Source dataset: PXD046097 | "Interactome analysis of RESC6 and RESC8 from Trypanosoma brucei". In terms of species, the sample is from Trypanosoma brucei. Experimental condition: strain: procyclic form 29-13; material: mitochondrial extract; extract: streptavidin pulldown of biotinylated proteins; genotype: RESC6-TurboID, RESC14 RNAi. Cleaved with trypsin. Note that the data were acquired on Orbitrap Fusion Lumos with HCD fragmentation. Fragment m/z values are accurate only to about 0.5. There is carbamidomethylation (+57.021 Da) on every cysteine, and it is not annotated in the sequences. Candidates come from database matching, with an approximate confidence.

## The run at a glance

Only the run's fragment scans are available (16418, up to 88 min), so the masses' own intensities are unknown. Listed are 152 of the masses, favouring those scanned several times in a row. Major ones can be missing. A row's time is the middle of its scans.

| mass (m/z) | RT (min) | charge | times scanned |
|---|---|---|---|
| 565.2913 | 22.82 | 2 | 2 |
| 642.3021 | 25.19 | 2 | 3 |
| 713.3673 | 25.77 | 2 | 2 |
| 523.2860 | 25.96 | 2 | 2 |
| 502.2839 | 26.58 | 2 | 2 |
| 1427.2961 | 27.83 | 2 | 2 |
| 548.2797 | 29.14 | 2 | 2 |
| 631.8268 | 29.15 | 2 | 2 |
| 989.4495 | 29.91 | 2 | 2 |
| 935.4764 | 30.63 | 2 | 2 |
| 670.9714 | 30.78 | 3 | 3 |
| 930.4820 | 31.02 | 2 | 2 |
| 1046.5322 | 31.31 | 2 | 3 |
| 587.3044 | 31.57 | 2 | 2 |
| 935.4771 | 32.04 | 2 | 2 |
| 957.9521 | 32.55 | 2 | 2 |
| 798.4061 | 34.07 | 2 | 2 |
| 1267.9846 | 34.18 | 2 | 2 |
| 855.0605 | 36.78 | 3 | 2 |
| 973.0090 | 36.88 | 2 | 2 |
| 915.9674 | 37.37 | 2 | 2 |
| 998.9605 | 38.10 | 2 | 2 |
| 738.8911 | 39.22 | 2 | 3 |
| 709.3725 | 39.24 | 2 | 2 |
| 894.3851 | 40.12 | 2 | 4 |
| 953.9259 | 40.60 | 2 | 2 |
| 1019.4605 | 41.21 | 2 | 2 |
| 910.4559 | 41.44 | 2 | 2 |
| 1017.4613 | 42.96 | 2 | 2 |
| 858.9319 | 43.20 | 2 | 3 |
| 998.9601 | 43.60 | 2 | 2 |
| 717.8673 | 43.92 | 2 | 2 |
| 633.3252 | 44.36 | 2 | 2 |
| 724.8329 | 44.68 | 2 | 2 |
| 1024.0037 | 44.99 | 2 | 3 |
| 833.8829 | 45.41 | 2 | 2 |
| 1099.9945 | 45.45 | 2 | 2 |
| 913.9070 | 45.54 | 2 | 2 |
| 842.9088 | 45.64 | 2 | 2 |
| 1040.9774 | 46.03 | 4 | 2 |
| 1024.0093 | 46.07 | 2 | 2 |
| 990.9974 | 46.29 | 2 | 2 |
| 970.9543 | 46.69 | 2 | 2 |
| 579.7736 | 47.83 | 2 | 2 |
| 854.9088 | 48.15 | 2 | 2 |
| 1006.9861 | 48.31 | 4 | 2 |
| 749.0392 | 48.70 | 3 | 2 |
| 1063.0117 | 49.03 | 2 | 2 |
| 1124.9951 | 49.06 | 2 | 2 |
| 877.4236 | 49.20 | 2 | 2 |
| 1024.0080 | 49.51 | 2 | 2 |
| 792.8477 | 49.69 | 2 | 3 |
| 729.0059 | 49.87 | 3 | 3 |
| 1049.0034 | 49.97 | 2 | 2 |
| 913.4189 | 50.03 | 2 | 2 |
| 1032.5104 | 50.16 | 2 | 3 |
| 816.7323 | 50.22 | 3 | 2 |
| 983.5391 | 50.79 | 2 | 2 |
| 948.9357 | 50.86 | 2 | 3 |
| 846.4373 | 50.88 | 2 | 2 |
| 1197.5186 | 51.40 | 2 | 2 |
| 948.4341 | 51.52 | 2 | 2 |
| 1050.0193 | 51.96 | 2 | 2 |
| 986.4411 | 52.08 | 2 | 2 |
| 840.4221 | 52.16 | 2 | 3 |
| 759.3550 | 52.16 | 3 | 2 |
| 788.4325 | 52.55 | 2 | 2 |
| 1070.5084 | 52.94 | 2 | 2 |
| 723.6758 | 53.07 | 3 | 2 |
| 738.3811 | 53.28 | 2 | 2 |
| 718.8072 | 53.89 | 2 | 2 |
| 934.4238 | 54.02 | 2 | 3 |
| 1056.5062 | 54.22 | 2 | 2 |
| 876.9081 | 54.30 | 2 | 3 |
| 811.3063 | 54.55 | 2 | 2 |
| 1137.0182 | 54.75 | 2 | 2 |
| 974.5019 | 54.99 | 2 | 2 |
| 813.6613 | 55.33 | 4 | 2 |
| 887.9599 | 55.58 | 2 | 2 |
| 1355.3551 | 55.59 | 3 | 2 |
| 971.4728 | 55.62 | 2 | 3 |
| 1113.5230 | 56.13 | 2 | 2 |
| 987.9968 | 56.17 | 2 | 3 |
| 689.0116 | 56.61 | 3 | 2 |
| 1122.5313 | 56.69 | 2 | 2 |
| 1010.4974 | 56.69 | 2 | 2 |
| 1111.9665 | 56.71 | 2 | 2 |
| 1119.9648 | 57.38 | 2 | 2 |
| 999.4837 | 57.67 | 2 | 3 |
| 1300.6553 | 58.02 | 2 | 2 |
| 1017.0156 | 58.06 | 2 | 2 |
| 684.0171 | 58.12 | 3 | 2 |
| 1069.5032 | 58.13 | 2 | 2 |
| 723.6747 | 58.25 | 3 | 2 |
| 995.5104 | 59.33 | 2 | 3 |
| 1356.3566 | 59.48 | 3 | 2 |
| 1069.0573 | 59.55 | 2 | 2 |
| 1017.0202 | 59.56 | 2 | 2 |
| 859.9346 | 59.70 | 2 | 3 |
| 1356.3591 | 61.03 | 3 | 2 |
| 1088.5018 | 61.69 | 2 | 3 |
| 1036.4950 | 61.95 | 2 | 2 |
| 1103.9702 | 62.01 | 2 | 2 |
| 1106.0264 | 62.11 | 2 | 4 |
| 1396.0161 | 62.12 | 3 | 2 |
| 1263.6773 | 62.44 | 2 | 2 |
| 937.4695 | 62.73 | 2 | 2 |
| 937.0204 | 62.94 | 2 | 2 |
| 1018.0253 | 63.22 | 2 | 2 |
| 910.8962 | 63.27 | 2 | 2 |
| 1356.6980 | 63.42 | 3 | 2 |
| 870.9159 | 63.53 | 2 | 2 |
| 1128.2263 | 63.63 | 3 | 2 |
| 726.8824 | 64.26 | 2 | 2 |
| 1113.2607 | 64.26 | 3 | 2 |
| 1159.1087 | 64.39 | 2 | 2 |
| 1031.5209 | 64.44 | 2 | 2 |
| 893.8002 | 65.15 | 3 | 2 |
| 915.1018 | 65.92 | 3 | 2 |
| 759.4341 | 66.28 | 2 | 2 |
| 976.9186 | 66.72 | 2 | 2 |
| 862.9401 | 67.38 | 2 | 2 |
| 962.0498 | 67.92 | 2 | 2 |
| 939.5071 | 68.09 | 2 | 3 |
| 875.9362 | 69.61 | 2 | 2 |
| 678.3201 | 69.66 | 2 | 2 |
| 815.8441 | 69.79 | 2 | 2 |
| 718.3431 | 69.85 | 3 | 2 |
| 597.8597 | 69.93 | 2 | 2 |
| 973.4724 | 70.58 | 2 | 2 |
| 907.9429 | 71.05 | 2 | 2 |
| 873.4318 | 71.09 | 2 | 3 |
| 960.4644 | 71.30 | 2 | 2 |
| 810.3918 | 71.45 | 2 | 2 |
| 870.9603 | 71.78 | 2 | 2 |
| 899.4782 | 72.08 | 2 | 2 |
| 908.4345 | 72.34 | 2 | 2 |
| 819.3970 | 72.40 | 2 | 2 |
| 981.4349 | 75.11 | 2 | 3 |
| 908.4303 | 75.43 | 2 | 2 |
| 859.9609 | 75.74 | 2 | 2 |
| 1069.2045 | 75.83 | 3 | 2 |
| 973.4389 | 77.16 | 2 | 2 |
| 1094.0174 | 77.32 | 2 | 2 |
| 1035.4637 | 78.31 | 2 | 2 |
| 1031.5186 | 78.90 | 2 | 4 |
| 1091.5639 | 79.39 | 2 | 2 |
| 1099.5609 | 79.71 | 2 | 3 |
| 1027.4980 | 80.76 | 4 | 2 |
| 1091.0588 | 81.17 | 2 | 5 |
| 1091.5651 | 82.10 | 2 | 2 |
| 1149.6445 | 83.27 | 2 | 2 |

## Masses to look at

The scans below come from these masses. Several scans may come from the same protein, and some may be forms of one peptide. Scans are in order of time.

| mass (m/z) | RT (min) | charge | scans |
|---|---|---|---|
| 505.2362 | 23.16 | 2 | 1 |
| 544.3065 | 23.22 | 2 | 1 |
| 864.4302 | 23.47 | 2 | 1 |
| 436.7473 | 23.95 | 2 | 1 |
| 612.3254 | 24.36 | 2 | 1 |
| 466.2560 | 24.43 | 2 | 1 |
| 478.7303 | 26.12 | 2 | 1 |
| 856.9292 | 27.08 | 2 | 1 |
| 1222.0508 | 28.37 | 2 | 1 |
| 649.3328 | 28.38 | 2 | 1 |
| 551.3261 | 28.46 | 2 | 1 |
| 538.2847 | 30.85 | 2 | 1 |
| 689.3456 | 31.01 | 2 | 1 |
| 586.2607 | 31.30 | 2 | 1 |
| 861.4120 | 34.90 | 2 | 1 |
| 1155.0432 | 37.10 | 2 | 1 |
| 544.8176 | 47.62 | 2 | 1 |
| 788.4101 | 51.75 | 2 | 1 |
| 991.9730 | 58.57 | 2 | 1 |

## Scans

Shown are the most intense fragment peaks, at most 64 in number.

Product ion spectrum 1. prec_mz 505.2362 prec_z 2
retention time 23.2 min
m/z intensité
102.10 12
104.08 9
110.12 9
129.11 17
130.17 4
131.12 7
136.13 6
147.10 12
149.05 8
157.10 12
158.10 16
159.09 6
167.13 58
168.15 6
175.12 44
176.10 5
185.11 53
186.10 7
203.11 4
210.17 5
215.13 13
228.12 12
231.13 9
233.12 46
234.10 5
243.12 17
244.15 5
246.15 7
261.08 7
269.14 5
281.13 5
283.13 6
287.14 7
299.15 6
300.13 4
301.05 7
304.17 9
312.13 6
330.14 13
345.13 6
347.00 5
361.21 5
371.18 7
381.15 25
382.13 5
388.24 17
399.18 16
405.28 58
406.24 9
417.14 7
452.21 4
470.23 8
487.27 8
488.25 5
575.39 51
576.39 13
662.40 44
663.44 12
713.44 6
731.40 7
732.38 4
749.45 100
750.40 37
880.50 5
Hits:
1) EMSSAVTER - 99%
Protein: Trichohyalin (Tb07.13M20.220, Q57YC0)
Identified fragments: y7 (749.45); y3 (405.28); y5 (575.39); a2 (233.12); y1 (175.12); y6 (662.40); y7 M+1 (750.40); b2-H2O (243.12); y3-NH3 (388.24); y1-NH3 (158.10); y5 M+1 (576.39); b3-H2O (330.14); y6 M+1 (663.44); y1-H2O (157.10); a1 (102.10); y3 M+1 (406.24); y2 (304.17); M immonium (104.08); y4-NH3 (487.27); b2 (261.08); b4-H2O (417.14); y2-NH3 (287.14); y7-H2O (731.40); y8 (880.50)

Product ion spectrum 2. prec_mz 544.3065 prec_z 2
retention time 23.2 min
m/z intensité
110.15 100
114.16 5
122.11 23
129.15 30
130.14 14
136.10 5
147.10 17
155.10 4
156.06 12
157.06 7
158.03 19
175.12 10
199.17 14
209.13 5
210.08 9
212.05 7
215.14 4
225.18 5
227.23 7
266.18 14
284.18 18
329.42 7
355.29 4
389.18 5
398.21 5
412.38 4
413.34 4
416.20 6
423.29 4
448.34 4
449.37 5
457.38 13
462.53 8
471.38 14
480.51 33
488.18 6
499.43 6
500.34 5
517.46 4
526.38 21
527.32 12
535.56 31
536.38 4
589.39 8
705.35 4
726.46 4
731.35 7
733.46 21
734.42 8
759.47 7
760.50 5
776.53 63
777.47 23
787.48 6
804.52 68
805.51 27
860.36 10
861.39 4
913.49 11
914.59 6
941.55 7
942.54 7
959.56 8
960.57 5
Hits:
1) RLATFSGAHK - 99%
Protein: GTP binding protein, putative (28H13.470, Q586V0)
Identified fragments: H immonium (110.15); b8 (804.52); precursor-H2O++ (535.56); a1 or y1-H2O (129.15); b8 M+1 (805.51); b7 (733.46); y2 (284.18); y1 (147.10); b9++ (471.38); y2-H2O (266.18); y9-H2O++ (457.38); y9-H2O or a9 (913.49); b5 (589.39); b7 M+1 (734.42); b9 (941.55); b8-NH3 (787.48); y5 (499.43); y4 (412.38); y3 (355.29)

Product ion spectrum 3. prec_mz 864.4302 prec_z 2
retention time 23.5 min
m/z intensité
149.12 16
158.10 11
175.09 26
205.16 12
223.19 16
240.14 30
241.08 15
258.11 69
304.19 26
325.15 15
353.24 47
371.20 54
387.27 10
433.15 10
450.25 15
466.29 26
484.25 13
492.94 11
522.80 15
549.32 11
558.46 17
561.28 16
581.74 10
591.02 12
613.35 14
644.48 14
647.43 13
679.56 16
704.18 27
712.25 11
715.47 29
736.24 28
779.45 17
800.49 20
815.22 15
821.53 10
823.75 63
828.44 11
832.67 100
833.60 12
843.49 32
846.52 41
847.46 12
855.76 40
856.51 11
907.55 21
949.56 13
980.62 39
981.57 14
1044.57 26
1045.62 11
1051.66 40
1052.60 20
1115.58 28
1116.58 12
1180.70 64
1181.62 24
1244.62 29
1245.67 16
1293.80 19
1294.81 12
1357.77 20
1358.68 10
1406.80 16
Hits:
1) EQLIEAHQAM[Oxidation]KEER - 99%
Protein: Trichohyalin (Tb07.13M20.220, Q57YC0)
Identified fragments: b2 (258.11); b3 (371.20); b3-H2O (353.24); precursor-H2O++ (855.76); b2-H2O (240.14); y10 (1244.62); y9 (1115.58); b4-H2O (466.29); y2 (304.19); y8 (1044.57); y1 (175.09); y7 (907.55); y11 (1357.77); y9++ (558.46); y6 (779.45); y11++ (679.56); y10 M+1 (1245.67); b12-H2O (1406.80); y4 (561.28); y8++ (522.80); b5 (613.35); b4 (484.25); b8 (949.56); y9 M+1 (1116.58); y1-NH3 (158.10); y8 M+1 (1045.62); b7 (821.53); y11 M+1 (1358.68); y3 (433.15)

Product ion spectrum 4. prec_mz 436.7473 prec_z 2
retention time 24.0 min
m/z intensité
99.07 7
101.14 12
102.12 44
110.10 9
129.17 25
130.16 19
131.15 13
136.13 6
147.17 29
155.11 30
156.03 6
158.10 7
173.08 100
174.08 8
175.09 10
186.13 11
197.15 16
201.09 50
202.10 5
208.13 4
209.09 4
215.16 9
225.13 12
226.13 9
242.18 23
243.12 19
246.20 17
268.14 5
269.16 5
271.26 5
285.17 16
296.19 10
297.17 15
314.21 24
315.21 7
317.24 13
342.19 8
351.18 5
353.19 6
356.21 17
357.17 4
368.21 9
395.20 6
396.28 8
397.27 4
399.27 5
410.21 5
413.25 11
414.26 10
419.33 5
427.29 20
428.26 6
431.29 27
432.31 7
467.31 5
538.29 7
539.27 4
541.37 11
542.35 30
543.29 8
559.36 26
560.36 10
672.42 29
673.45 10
Hits:
1) AEIQNAVK - 99%
Protein: Trichohyalin (Tb07.13M20.220, Q57YC0)
Identified fragments: a2 (173.08); b2 (201.09); y5-NH3 (542.35); y1 (147.17); y6 (672.42); y4 (431.29); y5 (559.36); y1-H2O (129.17); b3 (314.21); y2 (246.20); y3 (317.24); y5 M+1 (560.36); y6 M+1 (673.45); b3-H2O (296.19); y5-NH3 M+1 (543.29); b5-H2O (538.29); y4 M+1 (432.31)

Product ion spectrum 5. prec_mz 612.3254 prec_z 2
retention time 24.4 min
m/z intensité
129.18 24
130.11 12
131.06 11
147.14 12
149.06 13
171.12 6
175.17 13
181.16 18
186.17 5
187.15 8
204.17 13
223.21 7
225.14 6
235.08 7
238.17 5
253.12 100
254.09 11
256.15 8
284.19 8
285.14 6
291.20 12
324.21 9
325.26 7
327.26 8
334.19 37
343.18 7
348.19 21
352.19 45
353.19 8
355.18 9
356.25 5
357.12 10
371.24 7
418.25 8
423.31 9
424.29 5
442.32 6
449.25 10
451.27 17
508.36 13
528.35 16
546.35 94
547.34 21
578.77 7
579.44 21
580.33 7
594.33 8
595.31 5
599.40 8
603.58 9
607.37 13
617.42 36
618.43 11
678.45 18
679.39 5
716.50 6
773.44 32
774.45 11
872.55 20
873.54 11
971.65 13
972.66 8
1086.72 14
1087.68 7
Hits:
1) HDVVGVAPTGSGK - 99%
Protein: RNA helicase (Tb08.10J17.450, Q581A3)
Identified fragments: b2 (253.12); y6 (546.35); b3 (352.19); b3-H2O (334.19); y7 (617.42); y9 (773.44); y1-H2O (129.18); y6 M+1 (547.34); y4 (348.19); y10 (872.55); b7 (678.45); b4 (451.27); y6-H2O (528.35); y12 (1086.72); y11 (971.65); b5 (508.36); b6 (607.37); y2 (204.17); y3 (291.20); y1 (147.14); y10 M+1 (873.54); y7 M+1 (618.43); y9 M+1 (774.45); y5 (449.25); a4 (423.31); precursor-H2O++ (603.58); a3 (324.21); y11 M+1 (972.66); b3 M+1 (353.19); y2-NH3 (187.15); y7-H2O (599.40); y12 M+1 (1087.68); b2-H2O (235.08); a2 (225.14); y8 (716.50); b7 M+1 (679.39); y2-H2O (186.17)

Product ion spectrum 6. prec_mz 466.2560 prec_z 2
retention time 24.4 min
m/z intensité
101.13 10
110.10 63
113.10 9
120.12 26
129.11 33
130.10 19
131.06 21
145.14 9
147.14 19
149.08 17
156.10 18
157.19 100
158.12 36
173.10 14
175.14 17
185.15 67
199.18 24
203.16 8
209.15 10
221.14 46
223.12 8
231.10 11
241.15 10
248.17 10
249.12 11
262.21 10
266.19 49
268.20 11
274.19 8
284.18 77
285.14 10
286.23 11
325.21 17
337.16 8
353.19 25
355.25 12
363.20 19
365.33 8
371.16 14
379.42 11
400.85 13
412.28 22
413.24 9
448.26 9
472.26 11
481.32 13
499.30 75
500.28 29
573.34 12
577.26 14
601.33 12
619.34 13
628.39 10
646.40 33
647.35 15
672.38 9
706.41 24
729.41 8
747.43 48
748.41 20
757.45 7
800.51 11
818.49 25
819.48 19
Against scan 2, this peptide measures about 156.10 Da lighter. The peaks in common include that scan's y1, y2, y3, y4 and y5. Shifted by that mass: scan 2's b7 to 577.26 (b6 here).
Hits:
1) LATFSGAHK - 99%
Protein: GTP binding protein, putative (28H13.470, Q586V0)
Identified fragments: a2 (157.19); y2 (284.18); y5 (499.30); b2 (185.15); H immonium (110.10); y2-H2O (266.19); y7 (747.43); y1-H2O (129.11); y6 (646.40); y5 M+1 (500.28); F immonium (120.12); y8 (818.49); y4 (412.28); y7 M+1 (748.41); y1 (147.14); y6 M+1 (647.35); b6 (577.26); y5-H2O (481.32); y3 (355.25); b3 (286.23); b3-H2O (268.20); y6-H2O (628.39); y4 M+1 (413.24); y7-H2O (729.41); y7-H2O++ (365.33); a8 (757.45)

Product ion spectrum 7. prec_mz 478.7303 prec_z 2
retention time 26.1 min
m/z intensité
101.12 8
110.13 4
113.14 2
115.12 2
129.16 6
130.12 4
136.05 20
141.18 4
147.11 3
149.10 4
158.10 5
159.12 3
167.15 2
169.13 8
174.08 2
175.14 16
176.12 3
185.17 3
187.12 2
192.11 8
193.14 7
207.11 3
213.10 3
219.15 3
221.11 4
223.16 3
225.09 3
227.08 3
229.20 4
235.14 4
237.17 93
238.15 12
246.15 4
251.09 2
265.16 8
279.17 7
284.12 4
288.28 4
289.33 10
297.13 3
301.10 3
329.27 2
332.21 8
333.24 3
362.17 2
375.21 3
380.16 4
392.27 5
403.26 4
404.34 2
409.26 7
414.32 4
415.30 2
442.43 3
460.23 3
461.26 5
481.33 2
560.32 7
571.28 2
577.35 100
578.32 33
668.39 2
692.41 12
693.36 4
Hits:
1) TYDPAYAR - 99%
Protein: Trichohyalin (Tb07.13M20.220, Q57YC0)
Identified fragments: y5 (577.35); a2 (237.17); y5 M+1 (578.32); Y immonium (136.05); y1 (175.14); y6 (692.41); y5++ (289.33); b2 (265.16); y3 (409.26); y5-NH3 (560.32); y3-NH3 (392.27); y1-NH3 (158.10); y2-NH3 (229.20); y2 (246.15); b3 (380.16); b3-H2O (362.17)

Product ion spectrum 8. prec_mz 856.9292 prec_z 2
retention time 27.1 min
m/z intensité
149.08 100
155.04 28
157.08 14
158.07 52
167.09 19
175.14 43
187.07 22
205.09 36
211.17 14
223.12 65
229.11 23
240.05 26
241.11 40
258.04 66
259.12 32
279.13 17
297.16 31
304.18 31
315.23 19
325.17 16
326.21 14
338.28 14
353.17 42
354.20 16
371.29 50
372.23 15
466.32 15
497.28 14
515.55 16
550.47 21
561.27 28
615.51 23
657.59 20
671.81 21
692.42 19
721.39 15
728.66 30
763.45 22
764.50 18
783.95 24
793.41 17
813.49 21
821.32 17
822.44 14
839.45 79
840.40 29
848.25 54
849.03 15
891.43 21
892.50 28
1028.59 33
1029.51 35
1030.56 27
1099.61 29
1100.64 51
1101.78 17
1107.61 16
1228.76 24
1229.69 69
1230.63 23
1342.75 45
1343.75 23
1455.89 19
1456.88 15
Compared with scan 3, this peptide measures about 15.00 Da lighter. Shared peaks include that scan's b2, b3, b7, y1, y2 and y4. Shifted by that mass, divided by the ion's charge: scan 3's y7 to 892.50, y8 to 1029.51, y8++ to 515.55, y9 to 1100.64, y10 to 1229.69.
Hits:
1) EQLIEAHQ[Deamidated]AMKEER - 80%
Protein: Trichohyalin (Tb07.13M20.220, Q57YC0), if the peptide is right
Identified fragments: y10 (1229.69); b2 (258.04); precursor-H2O++ (848.25); y9 (1100.64); b3 (371.29); y11 (1342.75); y1 (175.14); b3-H2O (353.17); b2-NH3 (241.11); y8 (1029.51); y2 (304.18); y12++ (728.66); y7 (892.50); y4 (561.27); y8 M+1 (1030.56); b2-H2O (240.05); y10++ (615.51); y10 M+1 (1230.63); y11 M+1 (1343.75); y6 (763.45); y11++ (671.81); y12 (1455.89); y5 (692.42); y9 M+1 (1101.78); b7 (821.32); y8++ (515.55); y12 M+1 (1456.88); b4-H2O (466.32); b3 M+1 (372.23); y1-H2O (157.08)

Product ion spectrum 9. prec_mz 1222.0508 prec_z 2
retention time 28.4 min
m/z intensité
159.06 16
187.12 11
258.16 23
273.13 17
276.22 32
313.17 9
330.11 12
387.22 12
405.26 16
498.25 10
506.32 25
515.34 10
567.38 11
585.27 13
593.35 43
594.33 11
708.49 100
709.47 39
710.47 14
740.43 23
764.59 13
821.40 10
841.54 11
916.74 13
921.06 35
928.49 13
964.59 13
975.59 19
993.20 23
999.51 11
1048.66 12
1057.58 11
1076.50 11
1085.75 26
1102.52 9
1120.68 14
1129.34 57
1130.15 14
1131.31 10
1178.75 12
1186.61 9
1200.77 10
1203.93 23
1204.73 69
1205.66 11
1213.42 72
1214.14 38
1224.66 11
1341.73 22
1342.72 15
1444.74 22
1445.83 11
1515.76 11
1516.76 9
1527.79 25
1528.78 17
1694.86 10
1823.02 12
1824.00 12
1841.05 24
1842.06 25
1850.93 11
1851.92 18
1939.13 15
Hits:
1) SVSGQGSPTDADRGEASTFSTEEK - 99%
Protein: RNA helicase (Tb08.10J17.450, Q581A3)
Identified fragments: precursor-H2O++ (1213.42); y22++ (1129.34); y5 (593.35); y17++ (921.06); y2 (276.22); y21++ (1085.75); y4 (506.32); y14 (1527.79); y17 M+1 (1842.06); y17 (1841.05); y19++ (993.20); y6 (740.43); y2-H2O (258.16); b15 (1444.74); y12 (1341.73); y14 M+1 (1528.78); a2 (159.06); y3 (405.26); y12 M+1 (1342.72); b7-H2O (585.27); y8 (928.49); y18++ (964.59); y14++ (764.59); y3-H2O (387.22); y23++ (1178.75); b19 (1850.93); b15 M+1 (1445.83); y5 M+1 (594.33); y7 (841.54); y9 (999.51); b2 (187.12); b16 (1515.76); b6-H2O (498.25); b16 M+1 (1516.76); b12 (1102.52); b4-H2O (313.17)

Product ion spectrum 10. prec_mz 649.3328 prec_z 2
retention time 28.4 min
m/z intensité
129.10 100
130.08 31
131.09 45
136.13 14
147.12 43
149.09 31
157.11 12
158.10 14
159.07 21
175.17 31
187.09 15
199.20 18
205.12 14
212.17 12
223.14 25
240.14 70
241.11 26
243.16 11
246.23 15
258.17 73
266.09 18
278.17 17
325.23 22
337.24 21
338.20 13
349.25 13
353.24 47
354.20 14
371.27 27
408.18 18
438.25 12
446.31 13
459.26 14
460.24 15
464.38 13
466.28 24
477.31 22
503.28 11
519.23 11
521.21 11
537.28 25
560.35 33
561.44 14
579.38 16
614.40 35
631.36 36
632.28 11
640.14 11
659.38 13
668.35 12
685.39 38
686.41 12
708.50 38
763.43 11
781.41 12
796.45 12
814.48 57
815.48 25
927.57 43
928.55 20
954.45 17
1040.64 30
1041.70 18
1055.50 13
Compared with scan 3, this peptide measures about 430.19 Da lighter. The peaks in common include that scan's b2 and b3. Shifted by that mass: that scan's y6 to 349.25 (y3 here), y7 to 477.31 (y4 here), y8 to 614.40 (y5 here), y9 to 685.39 (y6 here), y10 to 814.48 (y7 here).
Hits:
1) EQLIEAHQAMK - 99%
Protein: Trichohyalin (Tb07.13M20.220, Q57YC0)
Identified fragments: y1-H2O (129.10); b2 (258.17); b2-H2O (240.14); y7 (814.48); b3-H2O (353.24); y1 (147.12); y8 (927.57); y6 (685.39); y5 (614.40); y9 (1040.64); b3 (371.27); y7 M+1 (815.48); y4 (477.31); y8 M+1 (928.55); y9 M+1 (1041.70); y2 (278.17); y4-H2O (459.26); y3 (349.25); y8++ (464.38); y6 M+1 (686.41); y6-NH3 (668.35); y7-H2O (796.45)

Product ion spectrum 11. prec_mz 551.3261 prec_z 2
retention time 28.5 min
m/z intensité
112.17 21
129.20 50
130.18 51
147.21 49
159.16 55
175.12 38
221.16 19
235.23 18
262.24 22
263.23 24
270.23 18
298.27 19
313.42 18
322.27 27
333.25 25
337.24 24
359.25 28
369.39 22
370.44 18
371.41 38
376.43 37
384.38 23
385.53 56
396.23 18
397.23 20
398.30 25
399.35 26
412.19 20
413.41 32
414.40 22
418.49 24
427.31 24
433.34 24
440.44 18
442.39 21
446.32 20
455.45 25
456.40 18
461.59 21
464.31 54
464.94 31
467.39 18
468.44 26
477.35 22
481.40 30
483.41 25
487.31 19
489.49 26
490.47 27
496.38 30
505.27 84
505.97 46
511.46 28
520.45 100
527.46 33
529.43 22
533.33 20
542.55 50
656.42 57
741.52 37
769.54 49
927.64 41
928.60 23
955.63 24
Hits:
1) LRKEELWK - 98%
Protein: Trichohyalin (Tb07.13M20.220, Q57YC0)
Identified fragments: b5 (656.42); b6++ (385.53); W immonium (159.16); y1-H2O (129.20); precursor-H2O++ (542.55); y1 (147.21); b6 (769.54); b4 (527.46); y2 (333.25); b3 (398.30); b7 (955.63); y3 (446.32); b2 (270.23)

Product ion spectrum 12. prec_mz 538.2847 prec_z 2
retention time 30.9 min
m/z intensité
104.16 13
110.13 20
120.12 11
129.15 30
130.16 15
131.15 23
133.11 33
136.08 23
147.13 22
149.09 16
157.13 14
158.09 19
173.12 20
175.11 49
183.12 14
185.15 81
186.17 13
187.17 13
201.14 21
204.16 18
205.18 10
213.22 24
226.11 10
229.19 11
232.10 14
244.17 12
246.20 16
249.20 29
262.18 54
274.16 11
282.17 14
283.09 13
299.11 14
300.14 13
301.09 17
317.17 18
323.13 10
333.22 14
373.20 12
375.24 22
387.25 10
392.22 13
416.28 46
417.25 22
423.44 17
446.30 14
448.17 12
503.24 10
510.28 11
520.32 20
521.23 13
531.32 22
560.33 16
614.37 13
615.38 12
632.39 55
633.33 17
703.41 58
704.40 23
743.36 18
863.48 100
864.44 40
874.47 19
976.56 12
Hits:
1) VLCATDVAAR - 99%
Protein: RNA helicase (Tb08.10J17.450, Q581A3)
Identified fragments: y8 (863.48); a2 (185.15); y7 (703.41); y6 (632.39); y1 (175.11); y4 (416.28); y8 M+1 (864.44); b2 (213.22); y7 M+1 (704.40); y5 (531.32); y1-NH3 (158.09); y3 (317.17); y6 M+1 (633.33); y2 (246.20); y1-H2O (157.13); y6-H2O (614.37); y9 (976.56); b3 (373.20); y2-NH3 (229.19)

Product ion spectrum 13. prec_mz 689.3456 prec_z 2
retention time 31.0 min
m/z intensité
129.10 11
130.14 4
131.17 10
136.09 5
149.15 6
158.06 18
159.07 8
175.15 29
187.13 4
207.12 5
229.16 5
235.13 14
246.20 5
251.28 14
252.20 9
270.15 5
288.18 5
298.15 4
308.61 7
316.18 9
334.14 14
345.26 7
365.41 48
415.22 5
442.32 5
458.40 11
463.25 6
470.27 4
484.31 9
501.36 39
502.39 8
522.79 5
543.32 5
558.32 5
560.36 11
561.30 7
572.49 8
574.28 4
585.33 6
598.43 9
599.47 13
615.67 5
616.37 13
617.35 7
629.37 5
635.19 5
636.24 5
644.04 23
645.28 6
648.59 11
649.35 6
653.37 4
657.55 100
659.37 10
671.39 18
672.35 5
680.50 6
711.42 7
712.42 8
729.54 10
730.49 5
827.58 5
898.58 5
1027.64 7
Hits:
1) M[Oxidation]SVEADIN[Deamidated]GLRR - 90%
Protein: Keratin, type I cytoskeletal 14 (KRT14, P02533, Homo sapiens) (or a close relative), a common contaminant
Identified fragments: y6++ (365.41); y4 (501.36); y1 (175.15); y1-NH3 (158.06); b3 (334.14); b2 (235.13); y5 (616.37); y8++ (458.40); y6 (729.54); b3-H2O (316.18); y5-H2O (598.43); y4-NH3 (484.31); y4 M+1 (502.39); y10++ (572.49); y6-NH3 (712.42); y9-NH3 (1027.64); y6-H2O (711.42); b4 (463.25); precursor-H2O++ (680.50); a2 (207.12); y8-NH3 (898.58); y9++ (522.79); y6 M+1 (730.49)

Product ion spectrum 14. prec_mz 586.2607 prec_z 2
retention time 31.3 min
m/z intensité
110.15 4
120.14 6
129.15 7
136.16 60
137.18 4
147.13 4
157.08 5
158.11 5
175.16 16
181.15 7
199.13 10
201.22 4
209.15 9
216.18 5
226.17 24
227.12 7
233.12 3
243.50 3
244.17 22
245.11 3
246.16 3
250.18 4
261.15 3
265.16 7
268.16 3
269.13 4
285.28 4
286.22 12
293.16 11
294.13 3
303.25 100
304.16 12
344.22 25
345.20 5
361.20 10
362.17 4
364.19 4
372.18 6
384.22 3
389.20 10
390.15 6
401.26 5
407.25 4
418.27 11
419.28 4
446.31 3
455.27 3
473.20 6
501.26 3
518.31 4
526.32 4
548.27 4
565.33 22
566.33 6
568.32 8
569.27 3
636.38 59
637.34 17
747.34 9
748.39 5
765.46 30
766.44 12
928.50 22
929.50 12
Hits:
1) ENYEAFDQR - 99%
Protein: Trichohyalin (Tb07.13M20.220, Q57YC0)
Identified fragments: y2 (303.25); Y immonium (136.16); y5 (636.38); y6 (765.46); b2-H2O (226.17); y4 (565.33); y7 (928.50); b2 (244.17); y5 M+1 (637.34); y1 (175.16); y7 M+1 (929.50); y6 M+1 (766.44); y2-NH3 (286.22); y3 (418.27); b3-H2O (389.20); y6-H2O (747.34); y4 M+1 (566.33); F immonium (120.14); a2 (216.18); y1-NH3 (158.11); y1-H2O (157.08); y3-NH3 (401.26); y4-NH3 (548.27); b4-H2O (518.31); y2-H2O (285.28); y3 M+1 (419.28); b3 (407.25)

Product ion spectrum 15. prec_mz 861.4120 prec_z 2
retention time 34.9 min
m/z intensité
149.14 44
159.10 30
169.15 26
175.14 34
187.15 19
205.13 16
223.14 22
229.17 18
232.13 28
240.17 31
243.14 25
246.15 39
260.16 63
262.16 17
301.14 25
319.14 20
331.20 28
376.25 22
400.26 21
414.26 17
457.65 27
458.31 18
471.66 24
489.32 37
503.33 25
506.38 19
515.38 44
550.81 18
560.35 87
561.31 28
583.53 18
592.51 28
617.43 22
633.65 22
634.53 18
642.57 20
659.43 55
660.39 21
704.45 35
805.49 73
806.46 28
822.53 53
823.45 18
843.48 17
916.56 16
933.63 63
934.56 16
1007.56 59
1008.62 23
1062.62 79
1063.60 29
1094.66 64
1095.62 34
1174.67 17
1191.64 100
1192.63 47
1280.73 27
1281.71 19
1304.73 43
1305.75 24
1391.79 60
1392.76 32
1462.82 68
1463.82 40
Hits:
1) VCASLEEQTSQLNSR - 99%
Protein: GTP binding protein, putative (28H13.470, Q586V0)
Identified fragments: y10 (1191.64); y9 (1062.62); y7 (805.49); y13 (1462.82); b2 (260.16); y8 (933.63); y12 (1391.79); y10 M+1 (1192.63); y11 (1304.73); y13 M+1 (1463.82); y4 (489.32); y6 (704.45); y1 (175.14); y12 M+1 (1392.76); y9 M+1 (1063.60); b3 (331.20); a2 (232.13); y7 M+1 (806.46); b2-NH3 (243.14); a5 (503.33); y11 M+1 (1305.75); y5 (617.43); y3 (376.25); b4-H2O (400.26); b6 (660.39); y8-H2O++ (458.31); y2 (262.16); y10-NH3 (1174.67); y8 M+1 (934.56); y8-NH3 (916.56)

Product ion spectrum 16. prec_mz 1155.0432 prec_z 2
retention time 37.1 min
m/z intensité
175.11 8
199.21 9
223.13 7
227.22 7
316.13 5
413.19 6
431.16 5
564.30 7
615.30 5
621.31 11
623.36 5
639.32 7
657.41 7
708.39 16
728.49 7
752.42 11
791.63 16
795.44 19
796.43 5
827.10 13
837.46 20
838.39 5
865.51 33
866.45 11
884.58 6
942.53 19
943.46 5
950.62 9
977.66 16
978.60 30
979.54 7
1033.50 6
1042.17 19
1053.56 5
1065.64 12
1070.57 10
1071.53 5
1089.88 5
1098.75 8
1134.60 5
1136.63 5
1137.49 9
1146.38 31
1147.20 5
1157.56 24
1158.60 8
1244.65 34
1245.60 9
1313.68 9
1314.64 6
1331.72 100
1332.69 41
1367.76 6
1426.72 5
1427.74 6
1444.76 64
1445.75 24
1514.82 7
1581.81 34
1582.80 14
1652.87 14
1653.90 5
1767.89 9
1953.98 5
Hits:
1) LLEGEDAHLSSSQFSSGSQSSR - 99%
Protein: Keratin, type I cytoskeletal 14 (KRT14, P02533, Homo sapiens) (or a close relative), a common contaminant
Identified fragments: y13 (1331.72); y14 (1444.76); y13 M+1 (1332.69); y15 (1581.81); y12 (1244.65); b8 (865.51); precursor-H2O++ (1146.38); b9 (978.60); y11 (1157.56); y14 M+1 (1445.75); a8 (837.46); y20++ (1042.17); y9 (942.53); y8 (795.44); y15++ (791.63); y7 (708.39); y19++ (977.66); y15 M+1 (1582.80); y16 (1652.87); y16++ (827.10); b10 (1065.64); y6 (621.31); b8 M+1 (866.45); y10 (1070.57); y13-H2O (1313.68); y12 M+1 (1245.60); y17 (1767.89); a2 (199.21); a9 (950.62); y1 (175.11); y21++ (1098.75); y11 M+1 (1158.60); b2 (227.22); b9 M+1 (979.54); b6-H2O (639.32); b14 (1514.82); b6 (657.41); y5 (564.30); b7 (728.49); b13 (1367.76); y17++ (884.58); b4 (413.19); y14-NH3 (1427.74); y16 M+1 (1653.90); y19 (1953.98); b11-H2O (1134.60); y14-H2O (1426.72); y10-NH3 (1053.56); y9 M+1 (943.46); y8 M+1 (796.43); y10 M+1 (1071.53)

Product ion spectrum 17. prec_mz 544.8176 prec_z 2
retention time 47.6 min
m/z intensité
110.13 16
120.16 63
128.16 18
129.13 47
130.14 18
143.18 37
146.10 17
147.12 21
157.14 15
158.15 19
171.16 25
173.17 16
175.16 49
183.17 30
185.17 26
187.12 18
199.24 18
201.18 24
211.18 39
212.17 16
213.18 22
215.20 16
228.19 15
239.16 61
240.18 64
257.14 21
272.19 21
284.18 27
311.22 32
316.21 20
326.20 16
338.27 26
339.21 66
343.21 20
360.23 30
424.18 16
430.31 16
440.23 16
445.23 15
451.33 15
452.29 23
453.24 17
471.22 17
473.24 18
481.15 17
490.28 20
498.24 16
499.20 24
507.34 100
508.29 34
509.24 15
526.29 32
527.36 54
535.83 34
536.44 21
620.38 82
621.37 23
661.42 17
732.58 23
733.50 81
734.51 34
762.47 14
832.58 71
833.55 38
Hits:
1) QQVLIFANR - 99%
Protein: RNA helicase (Tb08.10J17.450, Q581A3)
Identified fragments: y4 (507.34); y5 (620.38); y6 (733.50); y7 (832.58); b3-NH3 (339.21); b2-NH3 (240.18); F immonium (120.16); b2-H2O (239.16); y1 (175.16); y7 M+1 (833.55); precursor-H2O++ (535.83); y6 M+1 (734.51); y4 M+1 (508.29); y3 (360.23); b3-H2O (338.27); b4-NH3 (452.29); y5 M+1 (621.37); y2-NH3 (272.19); b2 (257.14); y3-NH3 (343.21); y4-NH3 (490.28); y1-NH3 (158.15); b4-H2O (451.33); y1-H2O (157.14)

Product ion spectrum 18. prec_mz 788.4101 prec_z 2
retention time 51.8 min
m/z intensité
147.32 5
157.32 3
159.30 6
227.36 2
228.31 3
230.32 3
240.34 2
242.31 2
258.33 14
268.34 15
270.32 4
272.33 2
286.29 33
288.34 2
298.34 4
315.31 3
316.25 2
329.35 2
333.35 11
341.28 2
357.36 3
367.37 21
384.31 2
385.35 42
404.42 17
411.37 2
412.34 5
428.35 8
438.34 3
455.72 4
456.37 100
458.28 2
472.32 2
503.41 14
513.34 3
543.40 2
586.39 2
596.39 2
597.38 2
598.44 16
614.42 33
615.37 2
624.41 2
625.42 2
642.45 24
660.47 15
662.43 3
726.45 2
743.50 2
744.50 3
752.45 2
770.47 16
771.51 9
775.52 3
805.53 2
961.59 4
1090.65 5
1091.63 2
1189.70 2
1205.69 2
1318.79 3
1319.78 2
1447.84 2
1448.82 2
Hits:
1) KEEVEWLASELSR - 85%
Protein: RNA helicase (Tb08.10J17.450, Q581A3)
Identified fragments: b5-NH3 (598.44); b2 (258.33); W immonium (159.30); y9 (1090.65); y8 (961.59); y6 (662.43); y3-H2O (357.36); a2 (230.32); y11 (1318.79); y7 (775.52); y1-H2O (157.32); b5-H2O (597.38); y12 M+1 (1448.82); y12 (1447.84); y10 (1189.70); y9 M+1 (1091.63); y11 M+1 (1319.78)

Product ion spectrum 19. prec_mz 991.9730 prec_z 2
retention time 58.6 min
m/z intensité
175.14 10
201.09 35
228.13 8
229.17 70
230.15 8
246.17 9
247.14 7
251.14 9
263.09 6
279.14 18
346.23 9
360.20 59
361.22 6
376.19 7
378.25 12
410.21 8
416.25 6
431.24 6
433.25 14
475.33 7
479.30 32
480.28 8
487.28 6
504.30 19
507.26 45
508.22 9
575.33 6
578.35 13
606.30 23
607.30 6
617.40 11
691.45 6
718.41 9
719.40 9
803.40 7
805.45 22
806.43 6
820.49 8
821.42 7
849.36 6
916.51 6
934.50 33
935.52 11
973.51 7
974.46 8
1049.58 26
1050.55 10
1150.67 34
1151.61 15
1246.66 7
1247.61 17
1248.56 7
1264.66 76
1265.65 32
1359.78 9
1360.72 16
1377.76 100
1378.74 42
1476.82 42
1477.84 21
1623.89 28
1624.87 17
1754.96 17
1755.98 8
Hits:
1) PMMFVLNTDESTIASGNR - 99%
Protein: GTP binding protein, putative (28H13.470, Q586V0)
Identified fragments: y13 (1377.76); y12 (1264.66); b2 (229.17); b3 (360.20); b4 (507.26); y14 (1476.82); y13 M+1 (1378.74); a2 (201.09); y11 (1150.67); y9 or b8 (934.50); a4 (479.30); y15 (1623.89); y10 or b9 (1049.58); b5 (606.30); y8 (805.45); y14 M+1 (1477.84); y5 (504.30); y16 (1754.96); b11-H2O or y12-NH3 (1247.61); y15 M+1 (1624.87); y13-NH3 (1360.72); y11 M+1 (1151.61); y4 (433.25); a5 (578.35); y6 (617.40); y1 (175.14); y13-H2O (1359.78); b4 M+1 (508.22); y3 (346.23); b6 (719.40); y7 (718.41); y16 M+1 (1755.98); y15-H2O++ (803.40); y12-H2O (1246.66); a6 (691.45); y8 M+1 (806.43); y4-NH3 (416.25); b3 M+1 (361.22); y5-NH3 (487.28); b5 M+1 (607.30)

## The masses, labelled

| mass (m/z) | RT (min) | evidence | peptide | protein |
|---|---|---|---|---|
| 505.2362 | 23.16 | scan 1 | EMSSAVTER | Tb07.13M20.220 |
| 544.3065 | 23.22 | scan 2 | RLATFSGAHK | 28H13.470 |
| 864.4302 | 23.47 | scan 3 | EQLIEAHQAM[Oxidation]KEER | Tb07.13M20.220 |
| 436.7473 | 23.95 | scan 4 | AEIQNAVK | Tb07.13M20.220 |
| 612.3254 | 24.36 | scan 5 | HDVVGVAPTGSGK | Tb08.10J17.450 |
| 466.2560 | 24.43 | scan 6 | LATFSGAHK | 28H13.470 |
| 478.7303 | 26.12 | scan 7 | TYDPAYAR | Tb07.13M20.220 |
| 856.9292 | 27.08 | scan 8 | EQLIEAHQ[Deamidated]AMKEER (uncertain) | Tb07.13M20.220, if the peptide is right |
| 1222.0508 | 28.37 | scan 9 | SVSGQGSPTDADRGEASTFSTEEK | Tb08.10J17.450 |
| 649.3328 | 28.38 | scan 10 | EQLIEAHQAMK | Tb07.13M20.220 |
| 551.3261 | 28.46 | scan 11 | LRKEELWK | Tb07.13M20.220 |
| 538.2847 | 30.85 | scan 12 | VLCATDVAAR | Tb08.10J17.450 |
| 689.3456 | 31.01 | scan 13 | M[Oxidation]SVEADIN[Deamidated]GLRR | KRT14 of Homo sapiens (or a close relative), a contaminant |
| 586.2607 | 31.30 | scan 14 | ENYEAFDQR | Tb07.13M20.220 |
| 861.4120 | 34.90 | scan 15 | VCASLEEQTSQLNSR | 28H13.470 |
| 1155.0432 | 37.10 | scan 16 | LLEGEDAHLSSSQFSSGSQSSR | KRT14 of Homo sapiens (or a close relative), a contaminant |
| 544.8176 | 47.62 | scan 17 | QQVLIFANR | Tb08.10J17.450 |
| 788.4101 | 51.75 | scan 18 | KEEVEWLASELSR | Tb08.10J17.450 |
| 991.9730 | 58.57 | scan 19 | PMMFVLNTDESTIASGNR | 28H13.470 |

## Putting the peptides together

- Scans 1, 3, 4, 7, 10, 11 and 14: 7 peptides of Trichohyalin (Tb07.13M20.220, Q57YC0). These scans cover residues 50-58, 72-79, 96-104, 279-292, 441-448 and 472-479 of its 608 residues. Scan 8 may belong here too.
- Scans 2, 6, 15 and 19: 4 peptides of GTP binding protein, putative (28H13.470, Q586V0). These scans cover residues 62-71, 205-222 and 239-253 of its 367 residues.
- Scans 5, 9, 12, 17 and 18: 5 peptides of RNA helicase (Tb08.10J17.450, Q581A3). These scans cover residues 217-240, 313-325, 548-569 and 604-613 of its 745 residues.
- Scans 13 and 16: 2 peptides of Keratin, type I cytoskeletal 14 (KRT14, P02533, Homo sapiens), a common contaminant. These scans cover residues 212-223 and 418-439 of its 472 residues.